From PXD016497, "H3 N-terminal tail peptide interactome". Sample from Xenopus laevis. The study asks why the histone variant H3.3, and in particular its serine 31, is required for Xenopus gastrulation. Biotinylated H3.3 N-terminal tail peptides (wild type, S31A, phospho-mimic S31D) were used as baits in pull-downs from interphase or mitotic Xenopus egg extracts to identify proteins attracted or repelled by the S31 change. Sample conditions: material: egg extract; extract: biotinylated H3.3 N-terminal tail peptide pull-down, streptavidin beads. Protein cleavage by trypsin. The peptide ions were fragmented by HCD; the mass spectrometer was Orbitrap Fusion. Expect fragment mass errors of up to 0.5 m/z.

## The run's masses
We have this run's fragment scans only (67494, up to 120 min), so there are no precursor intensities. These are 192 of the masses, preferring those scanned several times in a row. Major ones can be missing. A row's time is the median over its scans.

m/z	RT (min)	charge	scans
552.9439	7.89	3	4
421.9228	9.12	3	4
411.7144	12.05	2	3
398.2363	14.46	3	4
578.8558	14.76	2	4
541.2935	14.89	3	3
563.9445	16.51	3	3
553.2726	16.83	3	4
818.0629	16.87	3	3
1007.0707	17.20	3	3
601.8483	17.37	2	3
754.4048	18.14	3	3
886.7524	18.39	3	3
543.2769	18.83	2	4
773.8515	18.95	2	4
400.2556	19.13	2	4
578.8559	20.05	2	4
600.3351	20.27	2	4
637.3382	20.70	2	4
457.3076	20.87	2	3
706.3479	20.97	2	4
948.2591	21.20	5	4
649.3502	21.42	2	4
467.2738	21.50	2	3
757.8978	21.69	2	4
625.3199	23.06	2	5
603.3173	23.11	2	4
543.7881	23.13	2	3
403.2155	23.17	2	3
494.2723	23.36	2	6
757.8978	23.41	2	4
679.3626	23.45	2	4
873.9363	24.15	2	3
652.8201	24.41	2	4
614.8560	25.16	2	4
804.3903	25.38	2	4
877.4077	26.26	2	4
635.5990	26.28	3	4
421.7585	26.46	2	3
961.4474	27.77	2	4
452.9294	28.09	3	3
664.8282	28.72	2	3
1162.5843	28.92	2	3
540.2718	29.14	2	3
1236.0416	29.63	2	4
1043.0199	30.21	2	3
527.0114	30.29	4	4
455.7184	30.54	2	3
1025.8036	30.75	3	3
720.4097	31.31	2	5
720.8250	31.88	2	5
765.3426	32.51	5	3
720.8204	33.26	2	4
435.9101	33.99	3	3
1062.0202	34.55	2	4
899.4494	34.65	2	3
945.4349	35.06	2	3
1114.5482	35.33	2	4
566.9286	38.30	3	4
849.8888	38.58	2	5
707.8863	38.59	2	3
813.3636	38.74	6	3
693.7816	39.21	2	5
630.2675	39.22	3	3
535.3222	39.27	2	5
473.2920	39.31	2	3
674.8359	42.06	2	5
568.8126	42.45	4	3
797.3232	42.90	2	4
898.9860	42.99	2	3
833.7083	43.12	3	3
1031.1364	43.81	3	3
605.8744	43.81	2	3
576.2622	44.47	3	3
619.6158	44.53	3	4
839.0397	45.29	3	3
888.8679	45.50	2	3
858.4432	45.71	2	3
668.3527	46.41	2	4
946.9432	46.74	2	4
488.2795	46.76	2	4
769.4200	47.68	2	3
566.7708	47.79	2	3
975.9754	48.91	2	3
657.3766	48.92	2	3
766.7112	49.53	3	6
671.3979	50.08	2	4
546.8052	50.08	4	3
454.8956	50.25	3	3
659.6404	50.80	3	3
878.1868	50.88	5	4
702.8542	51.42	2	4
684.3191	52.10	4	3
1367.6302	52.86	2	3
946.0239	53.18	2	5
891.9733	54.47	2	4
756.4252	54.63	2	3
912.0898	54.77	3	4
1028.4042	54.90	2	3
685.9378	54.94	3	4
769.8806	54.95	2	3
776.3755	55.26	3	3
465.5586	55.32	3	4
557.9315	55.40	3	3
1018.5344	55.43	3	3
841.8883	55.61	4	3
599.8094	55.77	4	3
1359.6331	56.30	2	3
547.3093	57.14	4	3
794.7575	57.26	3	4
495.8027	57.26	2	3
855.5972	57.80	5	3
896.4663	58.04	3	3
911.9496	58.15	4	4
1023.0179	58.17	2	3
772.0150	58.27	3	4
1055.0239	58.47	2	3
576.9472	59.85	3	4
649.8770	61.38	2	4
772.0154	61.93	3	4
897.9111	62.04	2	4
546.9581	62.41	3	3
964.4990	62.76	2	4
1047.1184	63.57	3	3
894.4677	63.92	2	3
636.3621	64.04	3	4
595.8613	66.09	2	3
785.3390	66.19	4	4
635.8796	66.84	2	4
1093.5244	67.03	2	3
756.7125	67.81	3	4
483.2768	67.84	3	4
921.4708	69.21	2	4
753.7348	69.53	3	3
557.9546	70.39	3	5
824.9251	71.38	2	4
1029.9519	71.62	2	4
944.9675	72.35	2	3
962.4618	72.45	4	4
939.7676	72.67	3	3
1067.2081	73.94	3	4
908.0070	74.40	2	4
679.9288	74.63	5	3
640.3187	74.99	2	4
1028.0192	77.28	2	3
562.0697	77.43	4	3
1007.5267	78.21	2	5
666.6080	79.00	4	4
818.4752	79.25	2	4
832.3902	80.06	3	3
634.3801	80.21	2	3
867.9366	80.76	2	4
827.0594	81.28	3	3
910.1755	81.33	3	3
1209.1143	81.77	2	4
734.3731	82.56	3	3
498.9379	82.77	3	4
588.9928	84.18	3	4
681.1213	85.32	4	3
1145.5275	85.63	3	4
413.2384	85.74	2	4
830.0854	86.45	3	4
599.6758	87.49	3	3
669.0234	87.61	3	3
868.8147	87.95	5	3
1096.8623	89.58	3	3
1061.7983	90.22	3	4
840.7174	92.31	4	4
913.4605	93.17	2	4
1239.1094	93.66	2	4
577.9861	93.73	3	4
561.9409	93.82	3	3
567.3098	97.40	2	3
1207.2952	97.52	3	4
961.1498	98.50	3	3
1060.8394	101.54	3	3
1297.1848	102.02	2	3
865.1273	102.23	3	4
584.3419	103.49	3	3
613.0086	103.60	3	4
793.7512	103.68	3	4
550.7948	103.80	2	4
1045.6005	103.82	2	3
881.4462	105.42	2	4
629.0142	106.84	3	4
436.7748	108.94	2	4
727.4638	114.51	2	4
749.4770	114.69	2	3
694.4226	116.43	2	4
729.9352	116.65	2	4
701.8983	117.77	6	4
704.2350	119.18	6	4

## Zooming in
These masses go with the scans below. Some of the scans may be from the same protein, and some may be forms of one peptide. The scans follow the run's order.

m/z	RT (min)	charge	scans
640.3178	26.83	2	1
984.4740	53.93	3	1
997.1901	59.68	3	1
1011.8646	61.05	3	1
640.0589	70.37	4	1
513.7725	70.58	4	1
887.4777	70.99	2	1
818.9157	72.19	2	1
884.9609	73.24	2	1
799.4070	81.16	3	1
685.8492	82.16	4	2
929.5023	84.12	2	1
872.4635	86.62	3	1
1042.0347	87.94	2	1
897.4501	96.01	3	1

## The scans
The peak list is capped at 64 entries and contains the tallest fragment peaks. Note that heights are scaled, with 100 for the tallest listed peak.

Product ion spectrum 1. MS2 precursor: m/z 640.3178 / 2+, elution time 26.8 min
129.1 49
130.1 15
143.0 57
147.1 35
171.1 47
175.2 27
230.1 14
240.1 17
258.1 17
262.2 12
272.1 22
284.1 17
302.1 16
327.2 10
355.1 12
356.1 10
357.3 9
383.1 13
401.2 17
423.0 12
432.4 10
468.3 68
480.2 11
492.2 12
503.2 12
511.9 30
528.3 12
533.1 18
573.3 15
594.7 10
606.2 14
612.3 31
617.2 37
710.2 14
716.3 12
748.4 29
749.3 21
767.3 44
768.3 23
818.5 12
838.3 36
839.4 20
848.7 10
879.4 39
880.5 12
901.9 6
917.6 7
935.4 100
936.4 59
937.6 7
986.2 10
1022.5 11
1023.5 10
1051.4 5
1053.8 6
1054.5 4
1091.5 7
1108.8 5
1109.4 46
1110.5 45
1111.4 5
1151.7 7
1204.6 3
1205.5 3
Fragment matches: 143.0 a2, 171.1 b2, 175.2 y1, 230.1 a3, 240.1 b3-H2O, 258.1 b3, 262.2 y2, 327.2 b4-H2O, 468.3 y9²⁺, 492.2 y4, 511.9 y10²⁺, 710.2 y6, 767.3 y7, 768.3 y7+i, 838.3 y8, 839.4 y8+i, 917.6 y9-H2O, 935.4 y9, 936.4 y9+i, 1022.5 y10, 1091.5 y11-H2O, 1109.4 y11
Top candidate: AVSSPAGAFTESR
Conf.: 0.99
From: Ataxin-10 (atxn10.L, A0A8J1ML41)

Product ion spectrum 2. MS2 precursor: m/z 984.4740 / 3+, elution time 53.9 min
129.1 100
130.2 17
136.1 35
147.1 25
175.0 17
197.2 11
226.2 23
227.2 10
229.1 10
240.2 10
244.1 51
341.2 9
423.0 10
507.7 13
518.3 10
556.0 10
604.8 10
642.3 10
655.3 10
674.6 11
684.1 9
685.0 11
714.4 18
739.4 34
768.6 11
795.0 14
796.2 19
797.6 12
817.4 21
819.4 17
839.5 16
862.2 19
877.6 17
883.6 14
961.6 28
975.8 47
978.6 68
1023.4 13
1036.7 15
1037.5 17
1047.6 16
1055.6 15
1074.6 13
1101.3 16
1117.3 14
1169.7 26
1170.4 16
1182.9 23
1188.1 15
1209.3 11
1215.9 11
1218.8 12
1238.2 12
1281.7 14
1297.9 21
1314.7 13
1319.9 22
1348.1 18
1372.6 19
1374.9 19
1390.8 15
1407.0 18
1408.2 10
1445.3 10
Fragment matches: no ion series assigned
Top candidate: no reliable match

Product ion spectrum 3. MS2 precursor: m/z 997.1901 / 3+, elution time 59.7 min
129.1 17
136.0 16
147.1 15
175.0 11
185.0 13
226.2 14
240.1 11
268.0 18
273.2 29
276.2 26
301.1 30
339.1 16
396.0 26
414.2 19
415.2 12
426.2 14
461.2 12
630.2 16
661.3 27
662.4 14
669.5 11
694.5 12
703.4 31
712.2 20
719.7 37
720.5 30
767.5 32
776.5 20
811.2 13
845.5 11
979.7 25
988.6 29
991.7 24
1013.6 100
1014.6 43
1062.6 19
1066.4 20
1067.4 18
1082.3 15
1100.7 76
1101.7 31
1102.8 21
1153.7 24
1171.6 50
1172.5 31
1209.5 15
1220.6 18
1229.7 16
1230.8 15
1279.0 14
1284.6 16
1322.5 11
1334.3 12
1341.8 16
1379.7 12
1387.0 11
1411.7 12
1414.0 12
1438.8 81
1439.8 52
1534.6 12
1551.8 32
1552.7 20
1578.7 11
Fragment matches: 175.0 y1, 461.2 y4, 630.2 b6, 661.3 y6, 662.4 y6+i, 719.7 y15²⁺, 767.5 b15-H2O²⁺, 776.5 b15²⁺, 845.5 y8, 1013.6 y10, 1014.6 y10+i, 1066.4 b10, 1100.7 y11, 1101.7 y11+i, 1153.7 y12-H2O, 1171.6 y12, 1172.5 y12+i, 1284.6 y13, 1322.5 b13, 1341.8 y14, 1438.8 y15, 1439.8 y15+i, 1551.8 b15, 1552.7 b15+i
Top candidate: FPSNSPVTHVAANTQPGLASPAAITVTANR
Conf.: 0.90
From: Lipopolysaccharide-responsive and beige-like anchor protein (lrba.L, A0A974DZF4)

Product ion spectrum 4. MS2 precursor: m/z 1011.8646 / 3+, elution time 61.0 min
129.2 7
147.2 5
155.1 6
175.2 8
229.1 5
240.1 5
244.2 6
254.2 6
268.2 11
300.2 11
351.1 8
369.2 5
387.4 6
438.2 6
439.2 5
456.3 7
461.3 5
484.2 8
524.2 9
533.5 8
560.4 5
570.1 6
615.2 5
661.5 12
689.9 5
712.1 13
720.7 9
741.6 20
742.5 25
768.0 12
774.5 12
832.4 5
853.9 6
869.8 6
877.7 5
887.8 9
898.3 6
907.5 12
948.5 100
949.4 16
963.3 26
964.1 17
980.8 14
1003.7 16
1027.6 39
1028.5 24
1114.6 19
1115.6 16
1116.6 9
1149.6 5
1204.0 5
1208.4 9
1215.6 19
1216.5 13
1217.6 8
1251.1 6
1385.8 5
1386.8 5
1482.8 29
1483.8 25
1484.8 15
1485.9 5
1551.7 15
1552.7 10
Fragment matches: 175.2 y1, 461.3 y4, 484.2 b9²⁺, 560.4 y5, 661.5 y6, 774.5 y7, 1027.6 y10, 1028.5 y10+i, 1114.6 y11, 1115.6 y11+i, 1215.6 y12, 1216.5 y12+i, 1251.1 y25²⁺, 1385.8 y14, 1482.8 y15, 1483.8 y15+i, 1551.7 b15, 1552.7 b15+i
Top candidate: FPSNSPVTHVAANTQPGLTSPGVITVTANR
Conf.: 0.99
From: a variant or close relative of Lipopolysaccharide-responsive and beige-like anchor protein (lrba.L, A0A974DZF4)

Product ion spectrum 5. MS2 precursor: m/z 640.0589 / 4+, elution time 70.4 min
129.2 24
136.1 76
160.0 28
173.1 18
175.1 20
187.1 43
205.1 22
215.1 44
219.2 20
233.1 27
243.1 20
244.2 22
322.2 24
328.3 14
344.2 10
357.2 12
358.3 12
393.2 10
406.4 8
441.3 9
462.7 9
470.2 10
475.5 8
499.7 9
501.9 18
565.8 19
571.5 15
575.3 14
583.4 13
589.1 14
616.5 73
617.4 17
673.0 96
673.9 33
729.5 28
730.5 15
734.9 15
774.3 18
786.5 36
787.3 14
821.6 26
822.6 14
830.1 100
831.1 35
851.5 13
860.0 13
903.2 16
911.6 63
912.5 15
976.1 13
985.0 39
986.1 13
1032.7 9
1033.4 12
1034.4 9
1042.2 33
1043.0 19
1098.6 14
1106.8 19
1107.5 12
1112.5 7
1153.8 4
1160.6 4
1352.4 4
Fragment matches: 136.1 Imm-Y, 175.1 y1, 205.1 a2, 215.1 b2-H2O, 233.1 b2, 322.2 y2, 328.3 b3-H2O, 501.9 y7²⁺, 565.8 y8²⁺, 589.1 b5, 616.5 y9²⁺, 673.0 y10²⁺, 729.5 y11²⁺, 786.5 y12²⁺, 830.1 y13²⁺, 911.6 y14²⁺ or b15²⁺, 976.1 b16²⁺ or y15-H2O²⁺, 985.0 y15²⁺, 1042.2 y16²⁺, 1106.8 y17²⁺, 1112.5 y8-H2O
Top candidate: MTLENFYSNLITQHEEREFR
Conf.: 0.99
From: non-specific serine/threonine protein kinase (stk38.S, Q7T0M1)

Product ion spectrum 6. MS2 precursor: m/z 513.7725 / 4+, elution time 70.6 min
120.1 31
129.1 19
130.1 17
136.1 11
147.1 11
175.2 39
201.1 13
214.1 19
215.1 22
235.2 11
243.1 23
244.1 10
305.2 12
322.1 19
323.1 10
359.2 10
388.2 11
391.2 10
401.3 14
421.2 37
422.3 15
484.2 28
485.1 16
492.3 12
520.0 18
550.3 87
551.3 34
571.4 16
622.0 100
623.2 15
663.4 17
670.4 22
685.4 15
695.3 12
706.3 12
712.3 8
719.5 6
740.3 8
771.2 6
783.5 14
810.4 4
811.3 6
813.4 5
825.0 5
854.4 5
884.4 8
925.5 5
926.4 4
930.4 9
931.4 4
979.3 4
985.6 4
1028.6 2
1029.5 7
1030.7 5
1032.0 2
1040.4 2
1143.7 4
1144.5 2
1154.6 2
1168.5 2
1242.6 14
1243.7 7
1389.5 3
Fragment matches: 120.1 Imm-F, 175.2 y1, 214.1 b2, 305.2 y2-NH3, 322.1 y2, 421.2 y3, 422.3 y3+i, 484.2 b9-H2O²⁺, 550.3 y4, 551.3 y4+i, 622.0 b12²⁺, 663.4 y5, 695.3 b13²⁺, 771.2 b7, 810.4 y6, 884.4 b8, 925.5 y7, 930.4 b17-H2O²⁺, 985.6 b9, 1168.5 y10, 1242.6 b12, 1243.7 b12+i, 1389.5 b13
Top candidate: VNVSHPHITAADFLEVFR
Conf.: 0.99
From: Origin recognition complex subunit 4 (orc4, O93479)

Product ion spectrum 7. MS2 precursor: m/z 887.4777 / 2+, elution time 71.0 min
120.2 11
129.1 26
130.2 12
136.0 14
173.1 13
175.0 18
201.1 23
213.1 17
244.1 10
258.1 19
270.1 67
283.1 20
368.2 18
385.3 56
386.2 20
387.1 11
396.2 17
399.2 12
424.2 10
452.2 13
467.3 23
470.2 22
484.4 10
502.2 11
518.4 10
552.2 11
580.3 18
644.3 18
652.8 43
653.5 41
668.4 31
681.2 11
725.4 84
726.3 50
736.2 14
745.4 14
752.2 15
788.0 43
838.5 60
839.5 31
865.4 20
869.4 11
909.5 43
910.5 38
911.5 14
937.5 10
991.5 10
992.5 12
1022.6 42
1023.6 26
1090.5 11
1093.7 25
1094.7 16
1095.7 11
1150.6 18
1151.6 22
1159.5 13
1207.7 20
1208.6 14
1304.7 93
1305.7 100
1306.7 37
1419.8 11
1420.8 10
Fragment matches: 173.1 a2, 175.0 y1, 201.1 b2, 258.1 b3, 270.1 y2-H2O, 368.2 y3-NH3, 385.3 y3, 386.2 y3+i, 452.2 b5-H2O, 467.3 y4-NH3, 470.2 b5, 484.4 y4, 652.8 y14²⁺, 668.4 y6, 681.2 b8, 725.4 y7, 726.3 y7+i, 752.2 b9, 838.5 y8, 839.5 y8+i, 865.4 b10, 909.5 y9, 1022.6 y10, 1023.6 y10+i, 1093.7 y11, 1094.7 y11+i, 1150.6 y12, 1207.7 y13, 1208.6 y13+i, 1304.7 y14, 1419.8 y15, 1420.8 y15+i
Top candidate: AEGPDPGGALALGPSVPIR
Conf.: 0.99
From: Lipopolysaccharide-responsive and beige-like anchor protein (lrba.L, A0A974DZF4)

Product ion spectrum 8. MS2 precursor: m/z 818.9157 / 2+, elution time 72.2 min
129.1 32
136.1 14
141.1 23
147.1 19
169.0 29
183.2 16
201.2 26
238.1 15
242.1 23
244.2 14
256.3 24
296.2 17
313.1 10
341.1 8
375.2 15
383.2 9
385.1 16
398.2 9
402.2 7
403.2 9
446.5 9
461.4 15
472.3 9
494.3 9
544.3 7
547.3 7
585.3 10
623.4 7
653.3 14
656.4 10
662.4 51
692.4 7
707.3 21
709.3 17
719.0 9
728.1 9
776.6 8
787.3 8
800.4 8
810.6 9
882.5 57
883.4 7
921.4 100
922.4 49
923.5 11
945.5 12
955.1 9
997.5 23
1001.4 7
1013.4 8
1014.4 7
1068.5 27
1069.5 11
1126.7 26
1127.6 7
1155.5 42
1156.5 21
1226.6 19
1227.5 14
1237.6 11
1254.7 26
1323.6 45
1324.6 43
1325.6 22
Fragment matches: 129.1 y1-H2O, 147.1 y1, 183.2 b2-H2O, 201.2 b2, 296.2 b3-H2O, 383.2 a4, 461.4 y8²⁺, 494.3 y4, 662.4 y12²⁺, 692.4 y6-NH3, 709.3 y6, 719.0 y13²⁺, 921.4 y8, 922.4 y8+i, 997.5 b10-H2O, 1068.5 y9, 1069.5 y9+i, 1155.5 y10, 1156.5 y10+i, 1226.6 y11, 1227.5 y11+i, 1323.6 y12, 1324.6 y12+i
Top candidate: LSLPASFPDSQFAEK
Conf.: 0.99
From: Origin recognition complex subunit 4 (orc4, O93479)

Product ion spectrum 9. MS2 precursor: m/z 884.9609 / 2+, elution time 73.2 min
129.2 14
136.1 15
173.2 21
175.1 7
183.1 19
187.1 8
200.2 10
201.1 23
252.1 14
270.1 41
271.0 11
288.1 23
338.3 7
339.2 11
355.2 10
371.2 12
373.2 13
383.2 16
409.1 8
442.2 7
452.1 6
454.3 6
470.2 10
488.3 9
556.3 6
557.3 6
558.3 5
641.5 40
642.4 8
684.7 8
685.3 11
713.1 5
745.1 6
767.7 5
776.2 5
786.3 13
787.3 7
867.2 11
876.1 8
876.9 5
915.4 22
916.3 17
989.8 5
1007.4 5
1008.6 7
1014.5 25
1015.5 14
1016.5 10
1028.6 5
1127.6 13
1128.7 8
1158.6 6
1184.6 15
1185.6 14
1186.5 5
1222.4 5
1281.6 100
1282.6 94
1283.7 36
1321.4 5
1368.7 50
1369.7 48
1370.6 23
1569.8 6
Fragment matches: 136.1 Imm-Y, 173.2 a2, 175.1 y1, 183.1 b2-H2O, 201.1 b2, 270.1 b3-H2O, 288.1 b3, 338.3 y2, 373.2 a4, 383.2 b4-H2O, 409.1 y3, 470.2 b5-H2O, 488.3 b5, 556.3 y4, 557.3 a6, 641.5 y11²⁺, 685.3 y5, 786.3 y6, 787.3 y6+i, 876.1 precursor-H2O²⁺, 915.4 y7, 1014.5 y8, 1015.5 y8+i, 1127.6 y9, 1128.7 y9+i, 1184.6 y10, 1185.6 y10+i, 1281.6 y11, 1282.6 y11+i, 1368.7 y12, 1369.7 y12+i
Top candidate: VTSISPGLVETEFAYR
Conf.: 0.99
From: Dehydrogenase/reductase SDR family member 11 (dhrs11.S, A0A974DIQ6)

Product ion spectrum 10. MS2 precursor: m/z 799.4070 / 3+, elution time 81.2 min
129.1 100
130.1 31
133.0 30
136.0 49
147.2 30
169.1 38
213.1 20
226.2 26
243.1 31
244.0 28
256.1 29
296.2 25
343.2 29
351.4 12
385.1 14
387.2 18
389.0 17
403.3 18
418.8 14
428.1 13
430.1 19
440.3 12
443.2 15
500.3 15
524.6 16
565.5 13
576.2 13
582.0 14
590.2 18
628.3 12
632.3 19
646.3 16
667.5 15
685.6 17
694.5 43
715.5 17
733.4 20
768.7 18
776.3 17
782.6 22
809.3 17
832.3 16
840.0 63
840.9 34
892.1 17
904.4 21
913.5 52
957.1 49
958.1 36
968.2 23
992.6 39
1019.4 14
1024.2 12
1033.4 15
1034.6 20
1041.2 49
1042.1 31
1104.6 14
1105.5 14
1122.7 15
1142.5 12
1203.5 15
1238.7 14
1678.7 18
Fragment matches: 129.1 y1-H2O, 147.2 y1, 296.2 b3-H2O, 389.0 y6²⁺, 590.2 y5, 694.5 y18³⁺, 776.3 y6, 782.6 y13-H2O²⁺, 840.0 y14²⁺, 904.4 y7, 913.5 y15²⁺, 957.1 y16²⁺, 992.6 y17²⁺, 1033.4 y8, 1041.2 y18²⁺, 1104.6 y9, 1678.7 y14
Top candidate: LSLPASFPDSQFAEKWNESIK via the M+2 peak
Conf.: 0.99
From: Origin recognition complex subunit 4 (orc4, O93479)

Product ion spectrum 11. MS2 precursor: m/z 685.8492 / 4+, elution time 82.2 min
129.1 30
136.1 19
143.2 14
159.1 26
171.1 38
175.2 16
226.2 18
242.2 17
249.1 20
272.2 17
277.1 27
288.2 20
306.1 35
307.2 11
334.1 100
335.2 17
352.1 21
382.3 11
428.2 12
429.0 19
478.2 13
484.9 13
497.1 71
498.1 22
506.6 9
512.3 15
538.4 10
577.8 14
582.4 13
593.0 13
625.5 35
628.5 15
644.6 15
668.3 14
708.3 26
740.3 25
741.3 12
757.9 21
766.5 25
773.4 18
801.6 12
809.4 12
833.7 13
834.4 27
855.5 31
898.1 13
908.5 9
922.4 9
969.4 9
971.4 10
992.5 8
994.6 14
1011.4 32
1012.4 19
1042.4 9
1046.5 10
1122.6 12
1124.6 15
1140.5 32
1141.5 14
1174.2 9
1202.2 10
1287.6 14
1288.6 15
Fragment matches: 159.1 Imm-W, 171.1 b2, 175.2 y1, 242.2 b3, 288.2 y2, 428.2 y6²⁺, 625.5 y15³⁺, 740.3 y5, 741.3 y5+i, 766.5 y12²⁺, 855.5 y6, 994.6 y16²⁺ or b10, 1011.4 y8, 1012.4 y8+i, 1140.5 y9, 1141.5 y9+i, 1287.6 y10, 1288.6 b13-H2O
Top candidate: IGAPGVEEIKTNPFFEGVDWEHIR
Conf.: 0.99
From: non-specific serine/threonine protein kinase (stk38.S, Q7T0M1)

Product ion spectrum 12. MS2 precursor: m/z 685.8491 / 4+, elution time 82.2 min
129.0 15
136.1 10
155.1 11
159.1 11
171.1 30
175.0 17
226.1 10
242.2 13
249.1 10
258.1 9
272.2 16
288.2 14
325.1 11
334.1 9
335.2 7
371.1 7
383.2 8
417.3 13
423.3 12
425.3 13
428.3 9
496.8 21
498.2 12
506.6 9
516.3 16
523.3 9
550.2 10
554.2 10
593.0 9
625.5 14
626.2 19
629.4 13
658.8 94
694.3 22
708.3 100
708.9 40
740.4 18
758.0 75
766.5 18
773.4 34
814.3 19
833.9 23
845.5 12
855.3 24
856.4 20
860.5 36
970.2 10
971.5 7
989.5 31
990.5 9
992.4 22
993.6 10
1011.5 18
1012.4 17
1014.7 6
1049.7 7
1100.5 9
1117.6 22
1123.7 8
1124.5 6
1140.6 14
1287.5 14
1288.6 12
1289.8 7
The same precursor as scan 11 and at about the same time. Shared peaks include scan 11's y2, y5, y6, y6²⁺, y8, y9, y10 and y12²⁺.
Fragment matches: 159.1 Imm-W, 171.1 b2, 175.0 y1, 242.2 b3, 288.2 y2, 371.1 y5²⁺, 425.3 y3, 428.3 y6²⁺, 554.2 y4, 740.4 y5, 766.5 y12²⁺, 833.9 y21³⁺, 855.3 y6, 1011.5 y8, 1123.7 y18²⁺, 1140.6 y9, 1287.5 y10, 1288.6 y10+i
Top candidate: IGAPGVEEIKTNPFFEGVDWEHIR
Conf.: 0.99
From: non-specific serine/threonine protein kinase (stk38.S, Q7T0M1)

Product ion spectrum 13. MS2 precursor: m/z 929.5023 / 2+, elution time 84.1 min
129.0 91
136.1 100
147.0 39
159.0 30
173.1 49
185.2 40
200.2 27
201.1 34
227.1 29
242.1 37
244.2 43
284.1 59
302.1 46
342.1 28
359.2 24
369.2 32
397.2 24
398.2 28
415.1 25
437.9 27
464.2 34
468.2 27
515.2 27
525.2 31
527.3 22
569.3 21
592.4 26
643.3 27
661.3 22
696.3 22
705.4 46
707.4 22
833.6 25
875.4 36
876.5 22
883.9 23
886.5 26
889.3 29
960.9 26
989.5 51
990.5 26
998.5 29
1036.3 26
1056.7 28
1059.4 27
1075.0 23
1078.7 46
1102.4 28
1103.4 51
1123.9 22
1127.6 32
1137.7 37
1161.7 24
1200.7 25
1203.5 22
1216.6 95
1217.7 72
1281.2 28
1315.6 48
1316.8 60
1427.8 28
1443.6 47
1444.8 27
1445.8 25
Fragment matches: 129.0 y1-H2O, 147.0 y1, 284.1 b3-H2O, 302.1 b3, 397.2 b4-H2O, 415.1 b4, 464.2 y4, 515.2 a5, 525.2 b5-H2O, 592.4 y5, 705.4 y6, 875.4 y8, 876.5 y8+i, 989.5 y9, 990.5 y9+i, 1102.4 y10, 1216.6 y11, 1217.7 y11+i, 1315.6 y12, 1443.6 y13, 1444.8 y13+i
Top candidate: ETALQVNLNGLLQTTDK
Conf.: 0.99
From: Origin recognition complex subunit 4 (orc4, O93479)

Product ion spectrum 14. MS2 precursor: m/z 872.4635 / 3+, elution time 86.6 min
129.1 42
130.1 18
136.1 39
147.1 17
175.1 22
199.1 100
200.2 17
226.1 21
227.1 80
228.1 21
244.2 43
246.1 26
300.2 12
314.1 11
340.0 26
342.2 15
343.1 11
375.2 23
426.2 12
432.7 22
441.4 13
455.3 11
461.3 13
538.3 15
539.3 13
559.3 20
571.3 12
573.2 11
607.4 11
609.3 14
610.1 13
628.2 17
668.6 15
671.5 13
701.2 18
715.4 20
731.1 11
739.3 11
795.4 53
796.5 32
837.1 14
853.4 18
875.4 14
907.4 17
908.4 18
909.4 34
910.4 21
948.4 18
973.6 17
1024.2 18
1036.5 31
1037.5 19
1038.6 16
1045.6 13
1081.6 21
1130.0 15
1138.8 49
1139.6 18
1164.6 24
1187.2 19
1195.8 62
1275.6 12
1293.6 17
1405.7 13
Fragment matches: 129.1 y1-H2O, 136.1 Imm-Y, 147.1 y1, 199.1 a2, 227.1 b2, 246.1 y2, 455.3 b4, 559.3 y5, 739.3 y13²⁺, 853.4 y15²⁺, 909.4 y16²⁺, 973.6 y17²⁺, 1024.2 y18²⁺, 1036.5 y9, 1037.5 y9+i, 1138.8 y20²⁺, 1139.6 b10, 1164.6 y10, 1405.7 y12
Top candidate: LLLDNTQIVEALQKYPNCPTDVK
Conf.: 0.99
From: Origin recognition complex subunit 4 (orc4, O93479)

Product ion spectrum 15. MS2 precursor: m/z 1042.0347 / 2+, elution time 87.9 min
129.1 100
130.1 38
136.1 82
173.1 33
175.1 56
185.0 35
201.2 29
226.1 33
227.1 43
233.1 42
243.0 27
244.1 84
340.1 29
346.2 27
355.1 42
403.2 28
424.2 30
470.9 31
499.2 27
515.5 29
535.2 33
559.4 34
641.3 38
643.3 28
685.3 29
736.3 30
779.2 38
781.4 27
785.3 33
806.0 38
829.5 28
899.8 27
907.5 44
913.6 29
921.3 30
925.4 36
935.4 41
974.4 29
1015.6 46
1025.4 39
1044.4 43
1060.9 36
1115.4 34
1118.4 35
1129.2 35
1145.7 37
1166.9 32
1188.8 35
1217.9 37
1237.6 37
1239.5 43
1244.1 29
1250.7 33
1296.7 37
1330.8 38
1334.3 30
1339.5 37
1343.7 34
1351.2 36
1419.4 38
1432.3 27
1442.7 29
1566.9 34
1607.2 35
Fragment matches: no ion series assigned
Top candidate: unknown

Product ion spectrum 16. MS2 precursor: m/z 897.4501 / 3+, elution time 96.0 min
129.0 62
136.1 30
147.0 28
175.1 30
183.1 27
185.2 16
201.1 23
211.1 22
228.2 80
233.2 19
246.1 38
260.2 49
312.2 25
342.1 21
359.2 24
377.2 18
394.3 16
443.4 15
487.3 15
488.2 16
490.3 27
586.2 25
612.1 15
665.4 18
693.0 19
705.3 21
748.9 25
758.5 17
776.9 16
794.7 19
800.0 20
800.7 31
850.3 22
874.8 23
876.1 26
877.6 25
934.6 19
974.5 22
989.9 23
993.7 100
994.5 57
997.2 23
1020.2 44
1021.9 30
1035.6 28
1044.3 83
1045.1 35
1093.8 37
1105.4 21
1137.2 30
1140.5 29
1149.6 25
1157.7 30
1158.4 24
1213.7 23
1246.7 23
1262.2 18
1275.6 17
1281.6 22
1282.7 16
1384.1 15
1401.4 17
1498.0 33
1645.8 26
Fragment matches: 129.0 y1-H2O, 147.0 y1, 175.1 b2, 228.2 b3-H2O, 246.1 b3, 260.2 y2, 342.1 y3-NH3, 359.2 y3, 377.2 b4, 487.3 b5-H2O, 488.2 b5-NH3, 490.3 y4, 586.2 b6-H2O, 705.3 b7, 993.7 y17²⁺, 1044.3 y18²⁺ or b19²⁺, 1093.8 y19²⁺, 1157.7 y20²⁺, 1281.6 y11, 1282.7 y11+i
Top candidate: SSAMQVTPLMFTDQAQHDVIMVLK
Conf.: 0.99
From: Lipopolysaccharide-responsive and beige-like anchor protein (lrba.L, A0A974DZF4)

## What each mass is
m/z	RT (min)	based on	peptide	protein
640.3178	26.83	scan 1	AVSSPAGAFTESR	atxn10.L
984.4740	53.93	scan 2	not assigned	-
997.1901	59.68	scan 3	FPSNSPVTHVAANTQPGLASPAAITVTANR	lrba.L
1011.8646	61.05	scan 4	FPSNSPVTHVAANTQPGLTSPGVITVTANR	a variant or close relative of lrba.L
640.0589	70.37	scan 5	MTLENFYSNLITQHEEREFR	stk38.S
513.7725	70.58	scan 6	VNVSHPHITAADFLEVFR	orc4
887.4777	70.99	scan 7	AEGPDPGGALALGPSVPIR	lrba.L
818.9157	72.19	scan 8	LSLPASFPDSQFAEK	orc4
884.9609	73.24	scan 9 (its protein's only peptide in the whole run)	VTSISPGLVETEFAYR	dhrs11.S (rests on one peptide)
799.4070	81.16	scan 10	LSLPASFPDSQFAEKWNESIK via the M+2 peak	orc4
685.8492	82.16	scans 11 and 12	IGAPGVEEIKTNPFFEGVDWEHIR	stk38.S
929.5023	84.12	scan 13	ETALQVNLNGLLQTTDK	orc4
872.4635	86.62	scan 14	LLLDNTQIVEALQKYPNCPTDVK	orc4
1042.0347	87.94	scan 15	not assigned	-
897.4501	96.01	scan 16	SSAMQVTPLMFTDQAQHDVIMVLK	lrba.L

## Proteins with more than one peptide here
- Scans 3, 4, 7 and 16: 4 peptides of Lipopolysaccharide-responsive and beige-like anchor protein (lrba.L, A0A974DZF4) or of its close relatives.
- Scans 5, 11 and 12: 2 peptides of non-specific serine/threonine protein kinase (stk38.S, Q7T0M1). These scans cover residues 25-44 and 368-391 of its 465 residues.
- Scans 6, 8, 10, 13 and 14: 5 peptides of Origin recognition complex subunit 4 (orc4, O93479). These scans cover residues 90-106, 232-252, 288-305 and 402-424 of its 432 residues.